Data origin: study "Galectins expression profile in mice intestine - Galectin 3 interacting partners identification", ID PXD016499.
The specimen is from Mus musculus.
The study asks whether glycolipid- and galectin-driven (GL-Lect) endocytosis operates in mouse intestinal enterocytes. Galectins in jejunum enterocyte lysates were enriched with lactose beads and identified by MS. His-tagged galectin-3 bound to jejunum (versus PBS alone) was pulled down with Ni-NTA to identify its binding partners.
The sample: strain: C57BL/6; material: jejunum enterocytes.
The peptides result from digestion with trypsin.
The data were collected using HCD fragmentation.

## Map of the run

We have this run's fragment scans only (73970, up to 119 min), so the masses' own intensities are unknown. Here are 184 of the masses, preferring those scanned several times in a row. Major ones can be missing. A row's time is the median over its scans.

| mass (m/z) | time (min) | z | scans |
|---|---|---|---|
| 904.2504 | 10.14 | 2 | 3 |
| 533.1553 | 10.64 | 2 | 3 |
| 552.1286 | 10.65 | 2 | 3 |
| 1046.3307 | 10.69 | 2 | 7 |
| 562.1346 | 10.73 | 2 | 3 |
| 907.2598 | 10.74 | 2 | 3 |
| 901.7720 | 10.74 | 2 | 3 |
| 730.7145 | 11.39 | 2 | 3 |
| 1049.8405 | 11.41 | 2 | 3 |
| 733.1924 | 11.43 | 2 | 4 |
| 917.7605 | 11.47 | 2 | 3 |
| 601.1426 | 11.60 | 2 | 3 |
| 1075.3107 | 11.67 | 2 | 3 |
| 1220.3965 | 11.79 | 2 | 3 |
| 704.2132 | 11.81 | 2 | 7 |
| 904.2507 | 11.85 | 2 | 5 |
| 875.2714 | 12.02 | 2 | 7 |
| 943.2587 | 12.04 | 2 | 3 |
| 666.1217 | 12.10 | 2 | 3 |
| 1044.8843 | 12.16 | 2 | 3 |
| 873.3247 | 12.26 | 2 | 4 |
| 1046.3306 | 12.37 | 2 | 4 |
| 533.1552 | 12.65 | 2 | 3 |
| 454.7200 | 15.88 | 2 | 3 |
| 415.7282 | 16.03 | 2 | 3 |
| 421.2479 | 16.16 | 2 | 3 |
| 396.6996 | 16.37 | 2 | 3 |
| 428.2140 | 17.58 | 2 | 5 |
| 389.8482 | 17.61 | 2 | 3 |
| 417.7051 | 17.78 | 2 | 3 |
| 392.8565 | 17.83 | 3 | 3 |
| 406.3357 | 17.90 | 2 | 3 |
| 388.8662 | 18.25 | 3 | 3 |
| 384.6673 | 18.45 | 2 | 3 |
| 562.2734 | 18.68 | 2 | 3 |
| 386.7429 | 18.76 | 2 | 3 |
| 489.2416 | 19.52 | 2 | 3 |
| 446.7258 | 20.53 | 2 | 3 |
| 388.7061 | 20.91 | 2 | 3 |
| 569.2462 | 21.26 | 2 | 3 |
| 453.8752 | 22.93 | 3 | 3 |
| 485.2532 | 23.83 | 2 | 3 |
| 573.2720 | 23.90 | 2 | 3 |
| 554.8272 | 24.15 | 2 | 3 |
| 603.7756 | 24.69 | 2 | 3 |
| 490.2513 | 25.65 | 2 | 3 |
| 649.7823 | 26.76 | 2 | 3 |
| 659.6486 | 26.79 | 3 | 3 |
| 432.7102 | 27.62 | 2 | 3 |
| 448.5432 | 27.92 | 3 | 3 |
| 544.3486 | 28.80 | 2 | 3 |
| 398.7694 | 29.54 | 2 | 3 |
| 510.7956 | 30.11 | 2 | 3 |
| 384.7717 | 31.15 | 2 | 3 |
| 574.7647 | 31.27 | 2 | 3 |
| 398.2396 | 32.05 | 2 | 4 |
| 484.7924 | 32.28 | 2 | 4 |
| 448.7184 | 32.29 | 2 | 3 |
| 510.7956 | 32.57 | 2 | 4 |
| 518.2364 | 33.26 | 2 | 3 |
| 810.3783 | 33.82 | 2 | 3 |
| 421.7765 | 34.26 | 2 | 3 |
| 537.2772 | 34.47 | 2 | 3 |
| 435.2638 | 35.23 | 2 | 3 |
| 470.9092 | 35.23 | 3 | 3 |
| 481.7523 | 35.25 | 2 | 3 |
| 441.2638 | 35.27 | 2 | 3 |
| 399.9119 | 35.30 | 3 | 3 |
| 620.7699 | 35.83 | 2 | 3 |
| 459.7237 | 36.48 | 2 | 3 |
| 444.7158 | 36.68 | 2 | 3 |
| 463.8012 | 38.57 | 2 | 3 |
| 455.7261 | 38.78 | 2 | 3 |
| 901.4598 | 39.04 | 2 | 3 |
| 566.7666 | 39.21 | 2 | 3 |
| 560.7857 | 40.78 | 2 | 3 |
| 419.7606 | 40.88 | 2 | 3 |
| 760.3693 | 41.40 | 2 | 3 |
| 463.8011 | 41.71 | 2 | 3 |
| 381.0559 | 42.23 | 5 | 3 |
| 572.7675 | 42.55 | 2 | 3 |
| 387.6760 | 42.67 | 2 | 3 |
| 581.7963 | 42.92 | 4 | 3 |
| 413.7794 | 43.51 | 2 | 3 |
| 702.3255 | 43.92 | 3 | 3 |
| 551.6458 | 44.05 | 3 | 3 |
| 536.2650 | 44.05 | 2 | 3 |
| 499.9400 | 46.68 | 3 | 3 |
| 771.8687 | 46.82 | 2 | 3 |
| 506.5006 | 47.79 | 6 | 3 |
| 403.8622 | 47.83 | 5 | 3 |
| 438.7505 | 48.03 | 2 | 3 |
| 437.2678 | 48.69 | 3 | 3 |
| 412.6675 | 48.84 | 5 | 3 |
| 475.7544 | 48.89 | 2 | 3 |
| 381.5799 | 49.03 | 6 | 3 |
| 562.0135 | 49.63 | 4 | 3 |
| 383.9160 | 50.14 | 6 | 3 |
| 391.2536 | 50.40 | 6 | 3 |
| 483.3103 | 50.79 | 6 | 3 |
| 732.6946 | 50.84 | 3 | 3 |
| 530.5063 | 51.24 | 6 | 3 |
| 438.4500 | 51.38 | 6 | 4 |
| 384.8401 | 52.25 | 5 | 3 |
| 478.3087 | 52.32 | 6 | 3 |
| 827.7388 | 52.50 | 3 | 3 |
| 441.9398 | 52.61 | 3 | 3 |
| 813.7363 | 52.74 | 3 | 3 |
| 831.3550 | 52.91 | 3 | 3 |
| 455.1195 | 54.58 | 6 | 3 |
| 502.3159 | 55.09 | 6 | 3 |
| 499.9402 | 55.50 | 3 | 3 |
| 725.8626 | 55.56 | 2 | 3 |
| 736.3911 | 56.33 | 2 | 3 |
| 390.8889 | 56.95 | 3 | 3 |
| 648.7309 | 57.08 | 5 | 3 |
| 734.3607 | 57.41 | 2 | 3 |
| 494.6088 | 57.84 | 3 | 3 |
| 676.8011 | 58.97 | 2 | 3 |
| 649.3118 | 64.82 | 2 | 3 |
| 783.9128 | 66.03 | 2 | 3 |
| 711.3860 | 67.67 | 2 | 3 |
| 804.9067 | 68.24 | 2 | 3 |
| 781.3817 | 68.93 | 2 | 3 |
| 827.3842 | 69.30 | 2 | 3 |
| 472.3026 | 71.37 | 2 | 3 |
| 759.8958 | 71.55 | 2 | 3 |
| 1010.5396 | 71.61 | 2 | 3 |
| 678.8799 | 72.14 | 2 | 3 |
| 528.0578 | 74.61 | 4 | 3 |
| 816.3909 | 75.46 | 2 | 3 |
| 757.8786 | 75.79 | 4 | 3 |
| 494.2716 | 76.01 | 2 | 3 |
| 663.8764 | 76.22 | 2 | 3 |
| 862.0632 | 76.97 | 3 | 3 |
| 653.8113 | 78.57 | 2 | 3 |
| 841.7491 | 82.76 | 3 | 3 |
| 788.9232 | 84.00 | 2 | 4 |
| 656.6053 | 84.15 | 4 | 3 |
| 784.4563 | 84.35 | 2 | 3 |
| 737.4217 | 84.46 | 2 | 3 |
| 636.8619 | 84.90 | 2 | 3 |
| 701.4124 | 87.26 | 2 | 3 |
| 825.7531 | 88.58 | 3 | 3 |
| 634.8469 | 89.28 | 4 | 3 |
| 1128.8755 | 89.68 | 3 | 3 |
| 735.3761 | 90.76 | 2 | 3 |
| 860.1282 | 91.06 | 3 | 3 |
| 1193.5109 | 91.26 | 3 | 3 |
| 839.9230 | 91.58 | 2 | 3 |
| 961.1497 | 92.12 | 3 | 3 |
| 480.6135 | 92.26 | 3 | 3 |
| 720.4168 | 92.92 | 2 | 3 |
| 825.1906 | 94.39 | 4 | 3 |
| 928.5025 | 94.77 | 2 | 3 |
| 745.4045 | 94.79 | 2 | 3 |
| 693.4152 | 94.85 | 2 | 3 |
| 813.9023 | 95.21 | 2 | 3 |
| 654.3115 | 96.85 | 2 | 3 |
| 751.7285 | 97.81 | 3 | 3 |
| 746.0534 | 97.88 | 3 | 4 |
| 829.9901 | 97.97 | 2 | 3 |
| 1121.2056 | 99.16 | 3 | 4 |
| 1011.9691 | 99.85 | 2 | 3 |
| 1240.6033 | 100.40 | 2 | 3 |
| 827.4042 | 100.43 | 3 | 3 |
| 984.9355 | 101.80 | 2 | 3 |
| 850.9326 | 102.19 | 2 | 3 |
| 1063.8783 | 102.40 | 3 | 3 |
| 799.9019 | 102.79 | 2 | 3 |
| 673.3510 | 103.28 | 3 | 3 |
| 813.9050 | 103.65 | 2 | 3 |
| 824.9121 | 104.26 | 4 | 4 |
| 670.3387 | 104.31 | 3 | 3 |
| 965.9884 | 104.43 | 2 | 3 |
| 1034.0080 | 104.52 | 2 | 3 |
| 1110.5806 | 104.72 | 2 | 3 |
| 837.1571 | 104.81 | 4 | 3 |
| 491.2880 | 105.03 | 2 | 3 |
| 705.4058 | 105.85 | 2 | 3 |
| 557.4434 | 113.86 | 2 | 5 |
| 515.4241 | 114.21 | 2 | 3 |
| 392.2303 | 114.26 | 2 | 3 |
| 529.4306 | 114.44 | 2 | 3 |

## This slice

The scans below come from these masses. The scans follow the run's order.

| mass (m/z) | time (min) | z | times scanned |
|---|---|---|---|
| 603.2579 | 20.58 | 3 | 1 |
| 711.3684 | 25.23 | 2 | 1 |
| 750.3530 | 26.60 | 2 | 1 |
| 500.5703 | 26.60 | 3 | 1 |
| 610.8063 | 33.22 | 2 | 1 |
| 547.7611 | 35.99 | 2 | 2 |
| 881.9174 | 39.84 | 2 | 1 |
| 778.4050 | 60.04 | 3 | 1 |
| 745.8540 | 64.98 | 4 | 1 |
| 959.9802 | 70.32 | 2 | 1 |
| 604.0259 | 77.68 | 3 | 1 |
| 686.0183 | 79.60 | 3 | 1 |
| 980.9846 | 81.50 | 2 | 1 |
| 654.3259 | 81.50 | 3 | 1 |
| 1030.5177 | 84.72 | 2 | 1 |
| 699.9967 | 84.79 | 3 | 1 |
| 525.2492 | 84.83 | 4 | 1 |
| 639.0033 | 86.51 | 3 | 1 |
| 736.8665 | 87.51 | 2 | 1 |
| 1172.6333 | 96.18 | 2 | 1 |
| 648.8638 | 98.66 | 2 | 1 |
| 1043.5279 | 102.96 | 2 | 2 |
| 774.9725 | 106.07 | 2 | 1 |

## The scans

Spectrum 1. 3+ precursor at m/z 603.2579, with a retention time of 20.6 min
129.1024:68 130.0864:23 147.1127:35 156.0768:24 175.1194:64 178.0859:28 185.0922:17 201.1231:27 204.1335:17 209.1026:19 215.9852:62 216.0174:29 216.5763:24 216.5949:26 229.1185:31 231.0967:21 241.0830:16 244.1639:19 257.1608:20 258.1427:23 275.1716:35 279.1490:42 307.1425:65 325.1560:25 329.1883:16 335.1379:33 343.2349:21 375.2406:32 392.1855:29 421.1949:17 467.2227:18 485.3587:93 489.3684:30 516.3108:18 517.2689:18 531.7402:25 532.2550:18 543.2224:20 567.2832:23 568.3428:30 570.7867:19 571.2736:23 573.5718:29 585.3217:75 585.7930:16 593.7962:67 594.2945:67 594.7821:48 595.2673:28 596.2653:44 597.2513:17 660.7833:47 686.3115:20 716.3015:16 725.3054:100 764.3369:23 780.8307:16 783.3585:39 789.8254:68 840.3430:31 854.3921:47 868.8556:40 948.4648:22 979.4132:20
Peptide: AGTEEEEEEEEQSRR
Confidence: very high
Peak labels: 175.12 y1 | 467.22 y7++ | 531.74 y8++ | 596.27 y9++ | 660.78 y10++ | 725.31 y11++ | 789.83 y12++ | 840.34 y13++ | 868.86 y14++ | 716.30 y11-H2O++ | 780.83 y12-H2O++ | 597.25 parent-H2O+++

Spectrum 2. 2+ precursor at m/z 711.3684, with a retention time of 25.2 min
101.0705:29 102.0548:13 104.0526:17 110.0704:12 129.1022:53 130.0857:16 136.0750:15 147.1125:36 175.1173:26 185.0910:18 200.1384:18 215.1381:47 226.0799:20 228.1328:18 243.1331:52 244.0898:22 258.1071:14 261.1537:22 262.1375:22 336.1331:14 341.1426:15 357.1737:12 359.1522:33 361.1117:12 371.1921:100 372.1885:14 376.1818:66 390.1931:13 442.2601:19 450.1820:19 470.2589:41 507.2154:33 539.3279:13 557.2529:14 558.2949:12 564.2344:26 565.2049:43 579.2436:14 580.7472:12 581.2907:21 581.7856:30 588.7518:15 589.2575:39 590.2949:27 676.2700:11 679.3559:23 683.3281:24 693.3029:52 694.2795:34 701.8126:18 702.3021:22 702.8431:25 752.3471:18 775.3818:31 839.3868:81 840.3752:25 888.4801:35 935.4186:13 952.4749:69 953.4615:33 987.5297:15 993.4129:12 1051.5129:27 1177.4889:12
Peptide: LEQVLSSM[Oxidation]KENK
Confidence: very high
Peak labels: 147.11 y1 | 261.15 y2 | 390.19 y3 | 752.35 y6 | 839.39 y7 | 952.47 y8 | 590.29 y10++ | 243.13 b2 | 371.19 b3 | 470.26 b4 | 581.29 b10++ | 129.10 y1-H2O | 130.09 y1-NH3 | 372.19 y3-H2O | 581.79 y10-NH3++ | 215.14 a2 | 442.26 a4 | 702.84 parent-NH3++ | 357.17 internal-EQV | 101.07 Imm-Q | 102.05 Imm-E | 104.05 Imm-M

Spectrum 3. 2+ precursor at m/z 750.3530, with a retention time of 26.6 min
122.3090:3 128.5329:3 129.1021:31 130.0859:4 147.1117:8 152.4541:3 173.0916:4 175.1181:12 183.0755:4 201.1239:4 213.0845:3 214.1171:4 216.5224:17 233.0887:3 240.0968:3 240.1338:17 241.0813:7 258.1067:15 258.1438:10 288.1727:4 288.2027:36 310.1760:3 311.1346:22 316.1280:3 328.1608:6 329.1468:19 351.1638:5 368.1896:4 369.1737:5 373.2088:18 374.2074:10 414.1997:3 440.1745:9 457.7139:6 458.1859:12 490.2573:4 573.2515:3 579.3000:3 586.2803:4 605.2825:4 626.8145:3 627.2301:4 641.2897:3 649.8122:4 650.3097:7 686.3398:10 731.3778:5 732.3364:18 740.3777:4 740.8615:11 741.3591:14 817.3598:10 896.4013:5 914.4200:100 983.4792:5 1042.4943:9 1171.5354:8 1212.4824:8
Peptide: EAQEKPPDDSDLR
Confidence: very high
Peak labels: 175.12 y1 | 288.20 y2 | 490.26 y4 | 605.28 y5 | 817.36 y7 | 914.42 y8 | 457.71 y8++ | 650.31 y11++ | 329.15 b3 | 458.19 b4 | 586.28 b5 | 1212.48 b11 | 896.40 y8-H2O | 183.08 b2-H2O | 311.13 b3-H2O | 440.17 b4-H2O | 173.09 a2 | 741.36 parent-H2O++ | 213.08 internal-PD | 240.10 internal-QE-H2O | 240.13 internal-EK-H2O | 258.11 internal-QE | 258.14 internal-EK

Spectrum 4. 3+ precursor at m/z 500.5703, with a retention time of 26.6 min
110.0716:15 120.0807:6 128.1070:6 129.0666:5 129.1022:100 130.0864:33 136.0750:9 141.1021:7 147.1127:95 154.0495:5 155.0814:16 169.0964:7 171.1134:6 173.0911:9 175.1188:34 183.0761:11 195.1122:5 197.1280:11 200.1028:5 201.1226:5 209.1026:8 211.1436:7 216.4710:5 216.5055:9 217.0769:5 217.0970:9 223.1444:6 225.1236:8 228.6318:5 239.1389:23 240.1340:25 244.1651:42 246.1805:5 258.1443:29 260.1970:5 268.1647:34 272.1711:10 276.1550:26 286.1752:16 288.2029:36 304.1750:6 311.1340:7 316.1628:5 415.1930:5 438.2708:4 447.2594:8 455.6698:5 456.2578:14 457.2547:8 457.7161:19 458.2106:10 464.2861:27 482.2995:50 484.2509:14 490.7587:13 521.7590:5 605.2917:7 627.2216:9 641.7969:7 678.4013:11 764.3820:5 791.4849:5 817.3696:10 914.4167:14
Same neutral mass as scan 3, in a different charge state and at about the same time. Shared peaks include scan 3's y1, y2, y5, y7, y8 and y8++.
Peptide: EAQEKPPDDSDLR
Confidence: very high
Peak labels: 175.12 y1 | 288.20 y2 | 605.29 y5 | 817.37 y7 | 914.42 y8 | 457.72 y8++ | 521.76 y9++ | 641.80 y11-NH3++ | 183.08 b2-H2O | 311.13 b3-H2O | 173.09 a2

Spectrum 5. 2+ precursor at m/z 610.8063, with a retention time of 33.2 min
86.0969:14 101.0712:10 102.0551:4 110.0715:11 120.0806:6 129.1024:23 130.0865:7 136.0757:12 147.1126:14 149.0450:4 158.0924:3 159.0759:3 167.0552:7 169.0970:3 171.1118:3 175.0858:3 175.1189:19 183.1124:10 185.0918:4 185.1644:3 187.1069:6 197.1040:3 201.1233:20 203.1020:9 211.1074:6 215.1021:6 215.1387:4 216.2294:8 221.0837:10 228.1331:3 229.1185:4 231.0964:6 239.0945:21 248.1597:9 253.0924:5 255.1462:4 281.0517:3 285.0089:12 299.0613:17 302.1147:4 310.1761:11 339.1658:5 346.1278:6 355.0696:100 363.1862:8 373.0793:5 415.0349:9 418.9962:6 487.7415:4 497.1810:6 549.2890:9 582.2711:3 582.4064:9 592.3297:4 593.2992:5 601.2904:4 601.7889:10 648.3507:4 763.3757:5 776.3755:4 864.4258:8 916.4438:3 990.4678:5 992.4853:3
Peptide: EVQTDVSVDTK
Confidence: very high
Peak labels: 147.11 y1 | 248.16 y2 | 363.19 y3 | 549.29 y5 | 648.35 y6 | 763.38 y7 | 864.43 y8 | 992.49 y9 | 229.12 b2 | 129.10 y1-H2O | 130.09 y1-NH3 | 487.74 y9-H2O++ | 211.11 b2-H2O | 339.17 b3-H2O | 102.06 a1 | 201.12 a2 | 601.79 parent-H2O++ | 101.07 Imm-Q

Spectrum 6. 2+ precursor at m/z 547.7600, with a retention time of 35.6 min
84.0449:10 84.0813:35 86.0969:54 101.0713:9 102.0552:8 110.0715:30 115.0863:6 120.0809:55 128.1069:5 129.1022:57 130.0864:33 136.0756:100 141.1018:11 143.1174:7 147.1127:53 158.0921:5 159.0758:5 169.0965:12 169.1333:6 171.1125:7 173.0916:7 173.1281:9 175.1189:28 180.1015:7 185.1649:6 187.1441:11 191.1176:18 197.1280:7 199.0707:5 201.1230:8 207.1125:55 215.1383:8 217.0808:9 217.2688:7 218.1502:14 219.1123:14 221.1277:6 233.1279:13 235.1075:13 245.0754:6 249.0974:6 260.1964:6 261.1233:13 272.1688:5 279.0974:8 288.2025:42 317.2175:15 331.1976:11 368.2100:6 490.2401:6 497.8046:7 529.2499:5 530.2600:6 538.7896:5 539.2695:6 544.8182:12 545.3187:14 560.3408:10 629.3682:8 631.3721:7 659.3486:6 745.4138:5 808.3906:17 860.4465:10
Peptide: DEDFRDGLK
Confidence: very high
Peak labels: 147.11 y1 | 260.20 y2 | 317.22 y3 | 368.21 y6++ | 490.24 y8++ | 245.08 b2 | 129.10 y1-H2O | 130.09 y1-NH3 | 217.08 a2 | 84.04 Imm-E-H2O | 84.08 Imm-K-NH3 | 86.10 Imm-L/I | 102.06 Imm-E | 120.08 Imm-F

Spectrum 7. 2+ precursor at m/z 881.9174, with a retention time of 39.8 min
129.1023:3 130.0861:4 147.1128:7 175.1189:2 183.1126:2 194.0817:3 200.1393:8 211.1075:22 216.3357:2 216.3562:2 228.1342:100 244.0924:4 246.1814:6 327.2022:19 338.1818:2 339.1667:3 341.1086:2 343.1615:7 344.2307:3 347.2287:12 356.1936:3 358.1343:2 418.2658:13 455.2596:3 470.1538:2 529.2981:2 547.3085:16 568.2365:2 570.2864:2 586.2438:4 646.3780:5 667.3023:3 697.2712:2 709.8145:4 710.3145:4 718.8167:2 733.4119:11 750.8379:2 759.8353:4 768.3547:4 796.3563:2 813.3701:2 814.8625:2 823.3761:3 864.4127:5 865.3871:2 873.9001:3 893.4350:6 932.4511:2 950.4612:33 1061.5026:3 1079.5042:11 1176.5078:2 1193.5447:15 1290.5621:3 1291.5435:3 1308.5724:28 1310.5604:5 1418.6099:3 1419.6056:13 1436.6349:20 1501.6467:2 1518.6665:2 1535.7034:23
Peptide: VQVQDNEGC[Carbamidomethyl]SVEATVK
Confidence: very high
Peak labels: 147.11 y1 | 246.18 y2 | 347.23 y3 | 418.27 y4 | 547.31 y5 | 646.38 y6 | 733.41 y7 | 893.44 y8 | 950.46 y9 | 1079.50 y10 | 1193.54 y11 | 1308.57 y12 | 1436.63 y13 | 718.82 y13++ | 1535.70 y14 | 768.35 y14++ | 228.13 b2 | 327.20 b3 | 455.26 b4 | 570.29 b5 | 813.37 b7 | 129.10 y1-H2O | 130.09 y1-NH3 | 529.30 y5-H2O | 932.45 y9-H2O | 1061.50 y10-H2O | 1290.56 y12-H2O | 1291.54 y12-NH3 | 1418.61 y13-H2O | 1419.61 y13-NH3 | 709.81 y13-H2O++ | 1518.67 y14-NH3 | 759.84 y14-NH3++ | 823.38 y15-H2O++ | 211.11 b2-NH3 | 667.30 b6-NH3 | 200.14 a2 | 244.09 internal-QD | 343.16 internal-VQD | 356.19 internal-QVQ | 358.13 internal-QDN | 710.31 y13-H2O++ 13C

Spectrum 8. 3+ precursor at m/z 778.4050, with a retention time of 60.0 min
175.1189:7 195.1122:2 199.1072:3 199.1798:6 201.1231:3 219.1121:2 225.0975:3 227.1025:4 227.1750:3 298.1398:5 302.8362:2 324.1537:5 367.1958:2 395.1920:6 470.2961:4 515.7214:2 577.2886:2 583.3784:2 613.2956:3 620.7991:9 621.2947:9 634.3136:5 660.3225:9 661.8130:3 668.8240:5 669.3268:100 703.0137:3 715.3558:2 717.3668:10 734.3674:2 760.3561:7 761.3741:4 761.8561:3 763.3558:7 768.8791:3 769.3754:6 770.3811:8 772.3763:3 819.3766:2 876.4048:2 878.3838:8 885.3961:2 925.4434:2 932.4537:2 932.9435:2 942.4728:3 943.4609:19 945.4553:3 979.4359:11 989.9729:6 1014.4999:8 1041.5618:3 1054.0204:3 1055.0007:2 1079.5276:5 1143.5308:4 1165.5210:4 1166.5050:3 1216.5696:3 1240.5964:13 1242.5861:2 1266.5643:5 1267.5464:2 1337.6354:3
Peptide: LLKDLIDKQTWTDEGSVSER
Confidence: very high
Peak labels: 175.12 y1 | 577.29 y5 | 634.31 y6 | 763.36 y7 | 878.38 y8 | 979.44 y9 | 1165.52 y10 | 1266.56 y11 | 761.86 y13++ | 819.38 y14++ | 932.45 y16++ | 989.97 y17++ | 1054.02 y18++ | 703.01 y18+++ | 227.18 b2 | 470.30 b4 | 583.38 b5 | 199.18 a2

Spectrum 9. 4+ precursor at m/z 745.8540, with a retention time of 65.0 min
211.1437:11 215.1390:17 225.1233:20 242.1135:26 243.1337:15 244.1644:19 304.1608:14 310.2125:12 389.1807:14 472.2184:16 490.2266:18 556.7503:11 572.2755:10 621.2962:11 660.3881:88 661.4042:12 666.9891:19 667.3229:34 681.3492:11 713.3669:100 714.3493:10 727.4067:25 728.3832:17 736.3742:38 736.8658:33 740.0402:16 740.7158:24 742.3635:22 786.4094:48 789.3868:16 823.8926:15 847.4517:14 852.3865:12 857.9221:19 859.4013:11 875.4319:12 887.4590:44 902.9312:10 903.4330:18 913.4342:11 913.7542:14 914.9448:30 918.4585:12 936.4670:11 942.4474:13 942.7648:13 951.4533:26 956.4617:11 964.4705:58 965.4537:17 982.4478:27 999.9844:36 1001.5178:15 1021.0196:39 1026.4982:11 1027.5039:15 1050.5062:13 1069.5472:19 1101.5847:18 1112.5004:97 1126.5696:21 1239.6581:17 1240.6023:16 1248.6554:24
Peptide: [Acetyl]-LSLEGDHSTPPSAYGSVKPYTNFDAER
Confidence: moderate
Peak labels: 304.16 y2 | 490.23 y4 | 852.39 y7 | 1112.50 y9 | 556.75 y9++ | 1240.60 y10 | 742.36 y13++ | 823.89 y14++ | 859.40 y15++ | 902.93 y16++ | 951.45 y17++ | 999.98 y18++ | 666.99 y18+++ | 1050.51 y19++ | 913.43 y25+++ | 942.45 y26+++ | 243.13 b2 | 982.45 b9 | 472.22 y4-H2O | 225.12 b2-H2O | 215.14 a2 | 667.32 y18+++ 13C | 903.43 y16++ 13C

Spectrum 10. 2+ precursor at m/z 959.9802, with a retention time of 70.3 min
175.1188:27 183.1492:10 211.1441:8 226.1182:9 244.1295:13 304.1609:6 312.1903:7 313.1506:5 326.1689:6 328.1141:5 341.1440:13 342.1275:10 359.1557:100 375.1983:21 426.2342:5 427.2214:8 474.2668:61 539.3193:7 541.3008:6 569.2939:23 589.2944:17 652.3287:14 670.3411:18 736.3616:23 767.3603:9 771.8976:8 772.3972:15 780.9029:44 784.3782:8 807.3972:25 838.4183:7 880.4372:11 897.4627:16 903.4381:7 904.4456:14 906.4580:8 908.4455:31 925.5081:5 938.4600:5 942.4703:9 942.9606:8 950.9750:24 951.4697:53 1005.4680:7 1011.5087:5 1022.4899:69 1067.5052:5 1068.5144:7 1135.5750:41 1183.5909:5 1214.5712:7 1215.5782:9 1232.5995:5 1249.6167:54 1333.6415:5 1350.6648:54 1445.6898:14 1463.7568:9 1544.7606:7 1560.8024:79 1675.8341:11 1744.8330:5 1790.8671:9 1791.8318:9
Peptide: KDDPLTNLNTAFDVAER
Confidence: very high
Peak labels: 175.12 y1 | 304.16 y2 | 375.20 y3 | 474.27 y4 | 589.29 y5 | 736.36 y6 | 807.40 y7 | 908.45 y8 | 1022.49 y9 | 1135.58 y10 | 1249.62 y11 | 1350.66 y12 | 1463.76 y13 | 1560.80 y14 | 780.90 y14++ | 1675.83 y15 | 838.42 y15++ | 1790.87 y16 | 244.13 b2 | 359.16 b3 | 569.29 b5 | 670.34 b6 | 784.38 b7 | 897.46 b8 | 1011.51 b9 | 1183.59 b11 | 1445.69 b13 | 1544.76 b14 | 1744.83 b16 | 1005.47 y9-NH3 | 1232.60 y11-NH3 | 1333.64 y12-NH3 | 771.90 y14-H2O++ | 772.40 y14-NH3++ | 226.12 b2-H2O | 341.14 b3-H2O | 342.13 b3-NH3 | 652.33 b6-H2O | 767.36 b7-NH3 | 880.44 b8-NH3 | 541.30 a5 | 950.98 parent-H2O++ | 951.47 parent-NH3++ | 183.15 internal-PL-CO | 211.14 internal-PL | 312.19 internal-PLT | 326.17 internal-DPL | 328.11 internal-DDP | 426.23 internal-PLTN | 427.22 internal-DPLT | 539.32 internal-PLTNL

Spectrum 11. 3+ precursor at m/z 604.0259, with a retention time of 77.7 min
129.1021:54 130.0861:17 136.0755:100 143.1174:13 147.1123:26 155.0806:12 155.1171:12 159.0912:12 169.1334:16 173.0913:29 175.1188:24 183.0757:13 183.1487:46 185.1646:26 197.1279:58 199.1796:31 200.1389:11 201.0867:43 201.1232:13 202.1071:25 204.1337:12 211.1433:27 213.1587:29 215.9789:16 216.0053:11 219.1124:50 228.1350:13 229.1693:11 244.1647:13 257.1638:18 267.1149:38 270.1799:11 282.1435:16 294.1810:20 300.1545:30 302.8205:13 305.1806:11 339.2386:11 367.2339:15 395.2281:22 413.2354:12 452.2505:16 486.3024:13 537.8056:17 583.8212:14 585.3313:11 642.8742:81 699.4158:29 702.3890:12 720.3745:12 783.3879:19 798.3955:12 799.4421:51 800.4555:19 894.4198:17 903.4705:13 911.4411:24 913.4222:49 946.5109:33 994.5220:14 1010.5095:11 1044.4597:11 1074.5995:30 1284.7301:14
Peptide: EAVILPIKFPHLFTGK
Confidence: very high
Peak labels: 147.11 y1 | 204.13 y2 | 305.18 y3 | 452.25 y4 | 702.39 y6 | 799.44 y7 | 946.51 y8 | 1074.60 y9 | 537.81 y9++ | 1284.73 y11 | 642.87 y11++ | 699.42 y12++ | 201.09 b2 | 300.15 b3 | 413.24 b4 | 129.10 y1-H2O | 130.09 y1-NH3 | 183.08 b2-H2O | 282.14 b3-H2O | 395.23 b4-H2O | 173.09 a2 | 339.24 internal-PIK | 486.30 internal-PIKF

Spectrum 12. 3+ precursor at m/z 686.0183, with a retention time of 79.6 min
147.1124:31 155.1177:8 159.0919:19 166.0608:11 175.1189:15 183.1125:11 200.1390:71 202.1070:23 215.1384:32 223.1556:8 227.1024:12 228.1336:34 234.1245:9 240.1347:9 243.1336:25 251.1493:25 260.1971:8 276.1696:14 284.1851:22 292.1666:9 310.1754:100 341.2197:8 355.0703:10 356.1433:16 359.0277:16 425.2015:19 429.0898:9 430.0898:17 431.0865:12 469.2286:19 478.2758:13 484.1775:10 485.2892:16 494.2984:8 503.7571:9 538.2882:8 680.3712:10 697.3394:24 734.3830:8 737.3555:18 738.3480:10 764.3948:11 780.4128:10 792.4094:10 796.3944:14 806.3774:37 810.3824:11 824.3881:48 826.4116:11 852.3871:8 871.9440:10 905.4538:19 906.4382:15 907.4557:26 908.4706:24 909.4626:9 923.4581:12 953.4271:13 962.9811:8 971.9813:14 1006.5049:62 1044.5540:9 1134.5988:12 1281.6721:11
Peptide: IEASQTEFEKNVWSFLK
Confidence: very high
Peak labels: 147.11 y1 | 260.20 y2 | 494.30 y4 | 680.37 y5 | 764.39 y12++ | 871.94 y14++ | 907.46 y15++ | 971.98 y16++ | 243.13 b2 | 962.98 y16-H2O++ | 215.14 a2 | 159.09 Imm-W
Another precursor seems to contribute: NIIHGSDSVESAEKEIHLWFKPEELIDYK, charge 5, m/z 686.15; its peaks: 228.13 b2 | 310.18 y2 | 341.22 b3 | 425.20 y3 | 478.28 b4 | 538.29 y4 | 737.36 b7 | 780.41 y6 | 824.39 b8 | 923.46 b9 | 1006.50 y8 | 1134.60 y9 | 1281.67 y10

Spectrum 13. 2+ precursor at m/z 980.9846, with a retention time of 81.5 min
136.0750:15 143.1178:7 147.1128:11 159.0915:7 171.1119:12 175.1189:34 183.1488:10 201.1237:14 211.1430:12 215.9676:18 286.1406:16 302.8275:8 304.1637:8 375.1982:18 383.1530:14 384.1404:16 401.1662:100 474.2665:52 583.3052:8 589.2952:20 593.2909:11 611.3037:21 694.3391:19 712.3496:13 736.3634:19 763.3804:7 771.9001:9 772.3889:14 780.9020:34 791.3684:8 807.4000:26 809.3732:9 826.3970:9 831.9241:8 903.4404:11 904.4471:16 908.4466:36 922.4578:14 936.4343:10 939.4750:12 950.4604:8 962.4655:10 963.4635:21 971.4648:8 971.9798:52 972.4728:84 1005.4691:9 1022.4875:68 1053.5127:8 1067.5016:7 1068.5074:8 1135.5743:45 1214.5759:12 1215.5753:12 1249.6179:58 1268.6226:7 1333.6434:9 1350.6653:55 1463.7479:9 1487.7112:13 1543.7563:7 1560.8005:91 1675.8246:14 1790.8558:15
Compared with scan 10, this peptide measures about 42.01 Da heavier. The peaks in common include scan 10's y10, y11, y12, y13, y14, y14++, y15 and y16. Moved by the same mass: that scan's b2 to 286.14, b3 to 401.17, b5 to 611.30, b6 to 712.35, b7 to 826.40.
Peptide: [Acetyl]-KDDPLTNLNTAFDVAER
Confidence: high
Peak labels: 175.12 y1 | 304.16 y2 | 375.20 y3 | 474.27 y4 | 589.30 y5 | 736.36 y6 | 807.40 y7 | 908.45 y8 | 1022.49 y9 | 1135.57 y10 | 1249.62 y11 | 1350.67 y12 | 1463.75 y13 | 1560.80 y14 | 780.90 y14++ | 1675.82 y15 | 1790.86 y16 | 171.11 b1 | 286.14 b2 | 401.17 b3 | 611.30 b5 | 712.35 b6 | 826.40 b7 | 939.48 b8 | 1053.51 b9 | 1487.71 b13 | 1005.47 y9-NH3 | 1333.64 y12-NH3 | 771.90 y14-H2O++ | 772.39 y14-NH3++ | 383.15 b3-H2O | 384.14 b3-NH3 | 593.29 b5-H2O | 694.34 b6-H2O | 809.37 b7-NH3 | 922.46 b8-NH3 | 143.12 a1 | 583.31 a5 | 971.98 parent-H2O++ | 972.47 parent-NH3++ | 183.15 internal-PL-CO | 211.14 internal-PL

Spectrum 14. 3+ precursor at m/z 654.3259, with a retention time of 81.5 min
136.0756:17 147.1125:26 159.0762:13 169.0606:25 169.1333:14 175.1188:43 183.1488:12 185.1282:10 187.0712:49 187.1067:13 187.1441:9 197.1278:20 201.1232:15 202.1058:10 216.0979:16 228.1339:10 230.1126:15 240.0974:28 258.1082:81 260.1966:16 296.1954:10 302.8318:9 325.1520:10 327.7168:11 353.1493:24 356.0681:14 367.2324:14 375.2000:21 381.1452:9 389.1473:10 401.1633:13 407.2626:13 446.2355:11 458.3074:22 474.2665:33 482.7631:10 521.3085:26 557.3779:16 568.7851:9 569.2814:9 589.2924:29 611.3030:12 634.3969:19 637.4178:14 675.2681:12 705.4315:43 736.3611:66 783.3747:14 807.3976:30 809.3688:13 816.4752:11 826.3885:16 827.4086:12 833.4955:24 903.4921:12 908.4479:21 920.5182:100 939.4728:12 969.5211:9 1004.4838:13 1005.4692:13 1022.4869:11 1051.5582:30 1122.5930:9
Same neutral mass as scan 13, at another charge and at about the same time. The peaks in common include scan 13's y1, y3, y4, y5, y6, y7, y8 and y9.
Peptide: [Acetyl]-KDDPLTNLNTAFDVAER
Confidence: moderate
Peak labels: 175.12 y1 | 375.20 y3 | 474.27 y4 | 589.29 y5 | 736.36 y6 | 807.40 y7 | 908.45 y8 | 1022.49 y9 | 401.16 b3 | 611.30 b5 | 826.39 b7 | 939.47 b8 | 1004.48 y9-H2O | 1005.47 y9-NH3 | 809.37 b7-NH3 | 568.79 b10-H2O++ | 569.28 b10-H2O++ 13C

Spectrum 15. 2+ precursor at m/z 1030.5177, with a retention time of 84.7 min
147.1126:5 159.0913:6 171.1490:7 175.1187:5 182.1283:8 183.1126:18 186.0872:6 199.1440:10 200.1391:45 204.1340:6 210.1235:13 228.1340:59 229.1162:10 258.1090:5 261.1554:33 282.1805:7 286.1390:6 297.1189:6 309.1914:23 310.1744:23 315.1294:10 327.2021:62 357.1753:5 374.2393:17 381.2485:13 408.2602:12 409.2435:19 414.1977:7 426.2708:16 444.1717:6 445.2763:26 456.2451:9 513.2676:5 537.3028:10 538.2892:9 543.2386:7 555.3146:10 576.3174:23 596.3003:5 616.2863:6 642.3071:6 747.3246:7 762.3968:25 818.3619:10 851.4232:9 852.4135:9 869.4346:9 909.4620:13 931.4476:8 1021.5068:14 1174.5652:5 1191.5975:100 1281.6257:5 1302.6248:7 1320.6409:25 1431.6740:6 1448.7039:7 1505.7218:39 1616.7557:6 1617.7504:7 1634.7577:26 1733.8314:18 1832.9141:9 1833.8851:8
Peptide: QVVVEGQEPANFWMALGGK
Confidence: very high
Peak labels: 147.11 y1 | 204.13 y2 | 261.16 y3 | 374.24 y4 | 445.28 y5 | 576.32 y6 | 762.40 y7 | 909.46 y8 | 1191.60 y11 | 596.30 y11++ | 1320.64 y12 | 1448.70 y13 | 1505.72 y14 | 1634.76 y15 | 1733.83 y16 | 1832.91 y17 | 228.13 b2 | 327.20 b3 | 426.27 b4 | 555.31 b5 | 869.43 b8 | 1174.57 y11-NH3 | 1302.62 y12-H2O | 1431.67 y13-NH3 | 1616.76 y15-H2O | 210.12 b2-H2O | 309.19 b3-H2O | 310.17 b3-NH3 | 408.26 b4-H2O | 409.24 b4-NH3 | 537.30 b5-H2O | 538.29 b5-NH3 | 851.42 b8-H2O | 852.41 b8-NH3 | 200.14 a2 | 1021.51 parent-H2O++ | 171.15 internal-VV-CO | 186.09 internal-GQ | 199.14 internal-VV | 229.12 internal-VE | 258.11 internal-QE | 286.14 internal-VEG | 297.12 internal-EGQ-H2O | 315.13 internal-EGQ | 414.20 internal-VEGQ | 444.17 internal-EGQE | 616.29 internal-PANFW | 747.32 internal-PANFWM | 159.09 Imm-W | 1617.75 y15-H2O 13C

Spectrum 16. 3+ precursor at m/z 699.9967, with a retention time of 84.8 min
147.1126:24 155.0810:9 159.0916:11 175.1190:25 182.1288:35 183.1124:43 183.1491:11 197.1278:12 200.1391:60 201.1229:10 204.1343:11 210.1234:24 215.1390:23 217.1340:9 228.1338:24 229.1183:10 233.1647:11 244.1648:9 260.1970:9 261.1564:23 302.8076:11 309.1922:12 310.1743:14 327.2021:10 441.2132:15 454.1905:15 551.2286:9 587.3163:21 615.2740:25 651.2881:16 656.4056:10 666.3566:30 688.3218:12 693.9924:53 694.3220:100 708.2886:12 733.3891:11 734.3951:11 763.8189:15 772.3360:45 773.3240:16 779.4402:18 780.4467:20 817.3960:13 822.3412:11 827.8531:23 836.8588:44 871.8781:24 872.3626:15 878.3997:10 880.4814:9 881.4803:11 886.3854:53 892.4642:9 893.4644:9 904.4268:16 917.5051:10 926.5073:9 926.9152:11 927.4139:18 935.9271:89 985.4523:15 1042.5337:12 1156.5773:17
Peptide: QVVVEGQEPANFWMALGGK, carrying a calcium ion in place of two protons (+37.947 Da) at an undetermined site
Confidence: low
Peak labels: 147.11 y1 | 204.13 y2 | 261.16 y3 | 772.34 y14++ | 836.86 y15++ | 886.39 y16++ | 935.93 y17++ | 985.45 y18++ | 228.13 b2 | 327.20 b3 | 763.82 y14-NH3++ | 827.85 y15-H2O++ | 926.92 y17-H2O++ | 927.41 y17-NH3++ | 210.12 b2-H2O | 309.19 b3-H2O | 310.17 b3-NH3 | 200.14 a2 | 693.99 parent-H2O+++ | 694.32 parent-NH3+++ | 201.12 internal-VE-CO | 229.12 internal-VE | 159.09 Imm-W

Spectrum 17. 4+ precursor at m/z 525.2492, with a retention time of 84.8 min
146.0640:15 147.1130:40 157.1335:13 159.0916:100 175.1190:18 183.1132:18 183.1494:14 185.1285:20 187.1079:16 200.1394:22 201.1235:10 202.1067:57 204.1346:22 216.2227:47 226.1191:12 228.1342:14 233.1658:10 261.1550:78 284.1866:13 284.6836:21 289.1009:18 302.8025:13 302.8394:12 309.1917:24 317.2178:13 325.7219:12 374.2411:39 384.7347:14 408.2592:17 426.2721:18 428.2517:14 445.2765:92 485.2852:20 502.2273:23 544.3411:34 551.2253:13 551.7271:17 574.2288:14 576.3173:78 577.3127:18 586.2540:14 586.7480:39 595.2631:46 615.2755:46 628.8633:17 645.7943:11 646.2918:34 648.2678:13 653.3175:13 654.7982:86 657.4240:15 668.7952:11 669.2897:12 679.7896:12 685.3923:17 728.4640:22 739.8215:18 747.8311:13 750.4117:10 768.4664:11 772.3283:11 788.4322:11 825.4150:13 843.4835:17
Compared with scan 15, this peptide measures about 37.95 Da heavier. Recurring here: scan 15's b2, b4, y1, y2, y3, y4, y5 and y6.
Peptide: QVVVEGQEPANFWMALGGK + a calcium ion in place of two protons (+37.947 Da) (site open)
Confidence: high
Peak labels: 147.11 y1 | 204.13 y2 | 261.16 y3 | 374.24 y4 | 445.28 y5 | 576.32 y6 | 679.79 y12++ | 772.33 y14++ | 228.13 b2 | 426.27 b4 | 187.11 y2-NH3 | 428.25 y5-NH3 | 309.19 b3-H2O | 408.26 b4-H2O | 200.14 a2 | 159.09 Imm-W

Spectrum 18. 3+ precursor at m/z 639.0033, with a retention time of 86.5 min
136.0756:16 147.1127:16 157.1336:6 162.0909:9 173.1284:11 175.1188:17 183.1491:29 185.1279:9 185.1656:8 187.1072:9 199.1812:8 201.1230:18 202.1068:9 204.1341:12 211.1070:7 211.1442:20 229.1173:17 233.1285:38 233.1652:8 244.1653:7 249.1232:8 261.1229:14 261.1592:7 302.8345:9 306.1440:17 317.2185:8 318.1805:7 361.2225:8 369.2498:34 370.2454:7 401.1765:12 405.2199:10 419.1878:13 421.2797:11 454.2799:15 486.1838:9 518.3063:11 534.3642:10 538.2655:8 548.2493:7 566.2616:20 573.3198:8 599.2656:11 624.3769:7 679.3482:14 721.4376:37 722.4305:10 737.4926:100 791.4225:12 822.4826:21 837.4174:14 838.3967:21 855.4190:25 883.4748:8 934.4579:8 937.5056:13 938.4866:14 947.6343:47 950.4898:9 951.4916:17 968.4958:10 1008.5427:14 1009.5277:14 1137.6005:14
Peptide: [Acetyl]-AFTGFIVEADTPGIHIGK
Confidence: high
Peak labels: 147.11 y1 | 204.13 y2 | 317.22 y3 | 454.28 y4 | 624.38 y6 | 721.44 y7 | 361.22 y7++ | 822.48 y8 | 937.51 y9 | 1008.54 y10 | 1137.60 y11 | 261.12 b2 | 419.19 b4 | 566.26 b5 | 679.35 b6 | 187.11 y2-NH3 | 401.18 b4-H2O | 548.25 b5-H2O | 233.13 a2 | 538.27 a5 | 306.14 internal-FTG | 318.18 internal-GFI | 518.31 internal-PGIHI

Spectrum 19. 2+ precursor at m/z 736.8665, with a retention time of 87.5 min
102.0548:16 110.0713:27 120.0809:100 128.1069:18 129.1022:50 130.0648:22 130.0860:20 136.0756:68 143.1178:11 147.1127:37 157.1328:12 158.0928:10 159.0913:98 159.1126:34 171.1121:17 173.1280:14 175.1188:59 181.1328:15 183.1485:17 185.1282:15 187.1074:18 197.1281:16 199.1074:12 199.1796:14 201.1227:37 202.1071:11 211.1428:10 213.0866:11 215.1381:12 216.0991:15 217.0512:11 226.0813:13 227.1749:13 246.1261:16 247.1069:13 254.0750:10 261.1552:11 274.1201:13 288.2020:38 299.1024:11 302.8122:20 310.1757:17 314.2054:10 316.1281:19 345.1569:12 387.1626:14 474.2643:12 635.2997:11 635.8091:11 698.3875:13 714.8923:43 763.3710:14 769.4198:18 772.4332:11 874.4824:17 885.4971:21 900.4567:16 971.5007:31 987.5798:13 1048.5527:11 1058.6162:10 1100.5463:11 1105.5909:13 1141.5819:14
Peptide: SVWEAMAFAGIYK
Confidence: very high
Peak labels: 147.11 y1 | 310.18 y2 | 698.39 y6 | 769.42 y7 | 900.46 y8 | 971.50 y9 | 1100.55 y10 | 187.11 b2 | 129.10 y1-H2O | 130.09 y1-NH3 | 635.30 y11-NH3++ | 159.11 a2 | 274.12 internal-AMA | 387.16 internal-WEA | 102.05 Imm-E | 120.08 Imm-F | 136.08 Imm-Y | 159.09 Imm-W

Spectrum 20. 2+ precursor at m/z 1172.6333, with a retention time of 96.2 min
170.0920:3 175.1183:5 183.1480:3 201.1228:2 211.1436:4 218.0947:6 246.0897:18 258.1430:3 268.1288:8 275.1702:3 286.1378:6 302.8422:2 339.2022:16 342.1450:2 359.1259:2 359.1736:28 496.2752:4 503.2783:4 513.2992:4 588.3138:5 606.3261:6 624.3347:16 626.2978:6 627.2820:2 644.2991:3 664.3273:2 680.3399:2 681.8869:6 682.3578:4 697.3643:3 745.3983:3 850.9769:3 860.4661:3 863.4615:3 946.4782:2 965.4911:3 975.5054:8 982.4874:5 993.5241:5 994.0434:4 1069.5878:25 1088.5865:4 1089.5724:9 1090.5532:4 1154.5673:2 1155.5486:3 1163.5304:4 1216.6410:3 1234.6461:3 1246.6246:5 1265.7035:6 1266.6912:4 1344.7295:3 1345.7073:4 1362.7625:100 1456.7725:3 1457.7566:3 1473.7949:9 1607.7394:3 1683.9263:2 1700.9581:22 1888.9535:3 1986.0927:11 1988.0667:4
Peptide: NMLPSTPLQPPVPNLLEDIQK
Confidence: high
Peak labels: 275.17 y2 | 503.28 y4 | 745.40 y6 | 1069.59 y9 | 1265.70 y11 | 1362.76 y12 | 681.89 y12++ | 1700.96 y15 | 850.98 y15++ | 1986.09 y18 | 246.09 b2 | 359.17 b3 | 644.30 b6 | 982.49 b9 | 258.14 y2-NH3 | 1344.73 y12-H2O | 1473.79 y13-NH3 | 1683.93 y15-NH3 | 342.15 b3-NH3 | 626.30 b6-H2O | 627.28 b6-NH3 | 965.49 b9-NH3 | 218.09 a2 | 183.15 internal-LP-CO | 211.14 internal-LP | 268.13 internal-PST-H2O | 286.14 internal-PST | 339.20 internal-PLQ | 496.28 internal-PSTPL | 624.33 internal-PSTPLQ

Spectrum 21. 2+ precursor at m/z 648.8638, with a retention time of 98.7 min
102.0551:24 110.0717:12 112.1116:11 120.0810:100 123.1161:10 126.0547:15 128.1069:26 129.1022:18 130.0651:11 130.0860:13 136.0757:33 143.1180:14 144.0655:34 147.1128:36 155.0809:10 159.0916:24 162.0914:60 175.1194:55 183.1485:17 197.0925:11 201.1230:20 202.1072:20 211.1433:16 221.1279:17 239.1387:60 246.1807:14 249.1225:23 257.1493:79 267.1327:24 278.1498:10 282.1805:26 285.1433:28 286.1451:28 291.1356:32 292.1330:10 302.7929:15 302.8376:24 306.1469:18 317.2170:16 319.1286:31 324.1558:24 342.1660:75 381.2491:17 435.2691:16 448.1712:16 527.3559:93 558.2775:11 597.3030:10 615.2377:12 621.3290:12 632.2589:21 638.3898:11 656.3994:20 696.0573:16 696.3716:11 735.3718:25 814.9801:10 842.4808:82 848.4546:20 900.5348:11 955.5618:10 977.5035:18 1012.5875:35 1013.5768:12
Peptide: [Acetyl]-ELGIWEPLAVK
Confidence: moderate
Peak labels: 147.11 y1 | 246.18 y2 | 317.22 y3 | 527.36 y5 | 656.40 y6 | 842.48 y7 | 955.56 y8 | 1012.59 y9 | 285.14 b2 | 342.17 b3 | 129.10 y1-H2O | 130.09 y1-NH3 | 638.39 y6-H2O | 267.13 b2-H2O | 324.16 b3-H2O | 144.07 a1 | 257.15 a2 | 282.18 internal-PLA | 381.25 internal-PLAV | 102.06 Imm-E | 159.09 Imm-W

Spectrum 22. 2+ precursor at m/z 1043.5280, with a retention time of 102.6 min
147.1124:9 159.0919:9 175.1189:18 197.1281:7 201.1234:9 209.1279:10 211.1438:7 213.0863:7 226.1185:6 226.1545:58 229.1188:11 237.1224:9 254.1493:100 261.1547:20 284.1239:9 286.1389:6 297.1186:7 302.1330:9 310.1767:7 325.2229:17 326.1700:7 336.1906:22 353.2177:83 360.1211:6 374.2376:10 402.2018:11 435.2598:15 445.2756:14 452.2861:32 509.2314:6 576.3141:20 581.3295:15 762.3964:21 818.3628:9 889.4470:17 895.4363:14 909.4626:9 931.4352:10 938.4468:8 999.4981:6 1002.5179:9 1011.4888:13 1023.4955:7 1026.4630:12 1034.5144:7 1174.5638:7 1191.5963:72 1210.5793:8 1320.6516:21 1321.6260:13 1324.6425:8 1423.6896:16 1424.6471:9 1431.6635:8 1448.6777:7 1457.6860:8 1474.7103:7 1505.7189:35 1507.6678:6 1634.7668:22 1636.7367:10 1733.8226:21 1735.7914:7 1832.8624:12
Compared with scan 15, this peptide measures about 26.02 Da heavier. The peaks in common include scan 15's y7, y8, y11, y12, y13, y14, y15 and y16. Moved by the same mass: that scan's b2 to 254.15, b3 to 353.22, b4 to 452.29, b5 to 581.33, b8 to 895.44.
Peptide: [Delta:H(2)C(2)]-QVVVEGQEPANFWMALGGK
Confidence: high
Peak labels: 147.11 y1 | 261.15 y3 | 374.24 y4 | 445.28 y5 | 576.31 y6 | 762.40 y7 | 909.46 y8 | 1023.50 y9 | 1191.60 y11 | 1320.65 y12 | 1448.68 y13 | 1505.72 y14 | 1634.77 y15 | 1733.82 y16 | 254.15 b2 | 353.22 b3 | 452.29 b4 | 581.33 b5 | 895.44 b8 | 1324.64 b12 | 1174.56 y11-NH3 | 1431.66 y13-NH3 | 237.12 b2-NH3 | 336.19 b3-NH3 | 435.26 b4-NH3 | 226.15 a2 | 325.22 a3 | 1034.51 parent-H2O++ | 201.12 internal-VE-CO | 229.12 internal-VE | 286.14 internal-VEG | 159.09 Imm-W

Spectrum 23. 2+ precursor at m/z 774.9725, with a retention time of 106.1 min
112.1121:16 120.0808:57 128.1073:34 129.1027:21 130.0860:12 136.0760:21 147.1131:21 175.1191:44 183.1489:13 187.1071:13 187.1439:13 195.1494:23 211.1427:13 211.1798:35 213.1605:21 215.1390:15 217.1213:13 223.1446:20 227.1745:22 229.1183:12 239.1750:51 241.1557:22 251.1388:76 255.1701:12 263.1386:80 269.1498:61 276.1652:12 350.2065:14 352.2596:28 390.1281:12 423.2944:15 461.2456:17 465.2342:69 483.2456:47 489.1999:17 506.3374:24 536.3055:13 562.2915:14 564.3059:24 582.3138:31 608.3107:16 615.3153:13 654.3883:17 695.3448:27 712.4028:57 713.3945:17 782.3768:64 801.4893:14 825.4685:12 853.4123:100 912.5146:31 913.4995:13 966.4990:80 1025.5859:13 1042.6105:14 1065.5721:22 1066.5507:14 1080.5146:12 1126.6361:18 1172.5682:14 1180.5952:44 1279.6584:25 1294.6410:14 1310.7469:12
Peptide: [Delta:H(2)C(2)]-VLLATLSIPITPER
Confidence: high
Peak labels: 175.12 y1 | 712.40 y6 | 825.47 y7 | 912.51 y8 | 1025.59 y9 | 1126.64 y10 | 1310.75 y12 | 239.18 b2 | 352.26 b3 | 423.29 b4 | 506.34 b5-H2O | 211.18 a2

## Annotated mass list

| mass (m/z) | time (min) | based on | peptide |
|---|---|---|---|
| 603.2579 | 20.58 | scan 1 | AGTEEEEEEEEQSRR |
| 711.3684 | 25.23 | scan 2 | LEQVLSSM[Oxidation]KENK |
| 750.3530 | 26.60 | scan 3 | EAQEKPPDDSDLR |
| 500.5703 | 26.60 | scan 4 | EAQEKPPDDSDLR |
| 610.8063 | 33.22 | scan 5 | EVQTDVSVDTK |
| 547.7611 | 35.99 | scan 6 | DEDFRDGLK |
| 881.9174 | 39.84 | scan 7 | VQVQDNEGC[Carbamidomethyl]SVEATVK |
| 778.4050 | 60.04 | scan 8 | LLKDLIDKQTWTDEGSVSER |
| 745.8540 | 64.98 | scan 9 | [Acetyl]-LSLEGDHSTPPSAYGSVKPYTNFDAER (uncertain) |
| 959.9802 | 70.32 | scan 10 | KDDPLTNLNTAFDVAER |
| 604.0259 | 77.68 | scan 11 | EAVILPIKFPHLFTGK |
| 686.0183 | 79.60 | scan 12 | IEASQTEFEKNVWSFLK |
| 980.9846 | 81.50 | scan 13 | [Acetyl]-KDDPLTNLNTAFDVAER |
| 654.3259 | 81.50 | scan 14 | [Acetyl]-KDDPLTNLNTAFDVAER (uncertain) |
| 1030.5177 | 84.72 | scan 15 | QVVVEGQEPANFWMALGGK |
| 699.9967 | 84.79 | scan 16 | QVVVEGQEPANFWMALGGK with a calcium ion in place of two protons (+37.947 Da); the site is not settled (only a guess) |
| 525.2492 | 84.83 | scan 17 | QVVVEGQEPANFWMALGGK + a calcium ion in place of two protons (+37.947 Da) (site open) |
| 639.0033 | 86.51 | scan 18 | [Acetyl]-AFTGFIVEADTPGIHIGK |
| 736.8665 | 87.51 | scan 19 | SVWEAMAFAGIYK |
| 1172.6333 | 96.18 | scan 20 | NMLPSTPLQPPVPNLLEDIQK |
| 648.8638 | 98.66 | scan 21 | [Acetyl]-ELGIWEPLAVK (uncertain) |
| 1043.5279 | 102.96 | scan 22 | [Delta:H(2)C(2)]-QVVVEGQEPANFWMALGGK |
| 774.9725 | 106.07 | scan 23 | [Delta:H(2)C(2)]-VLLATLSIPITPER |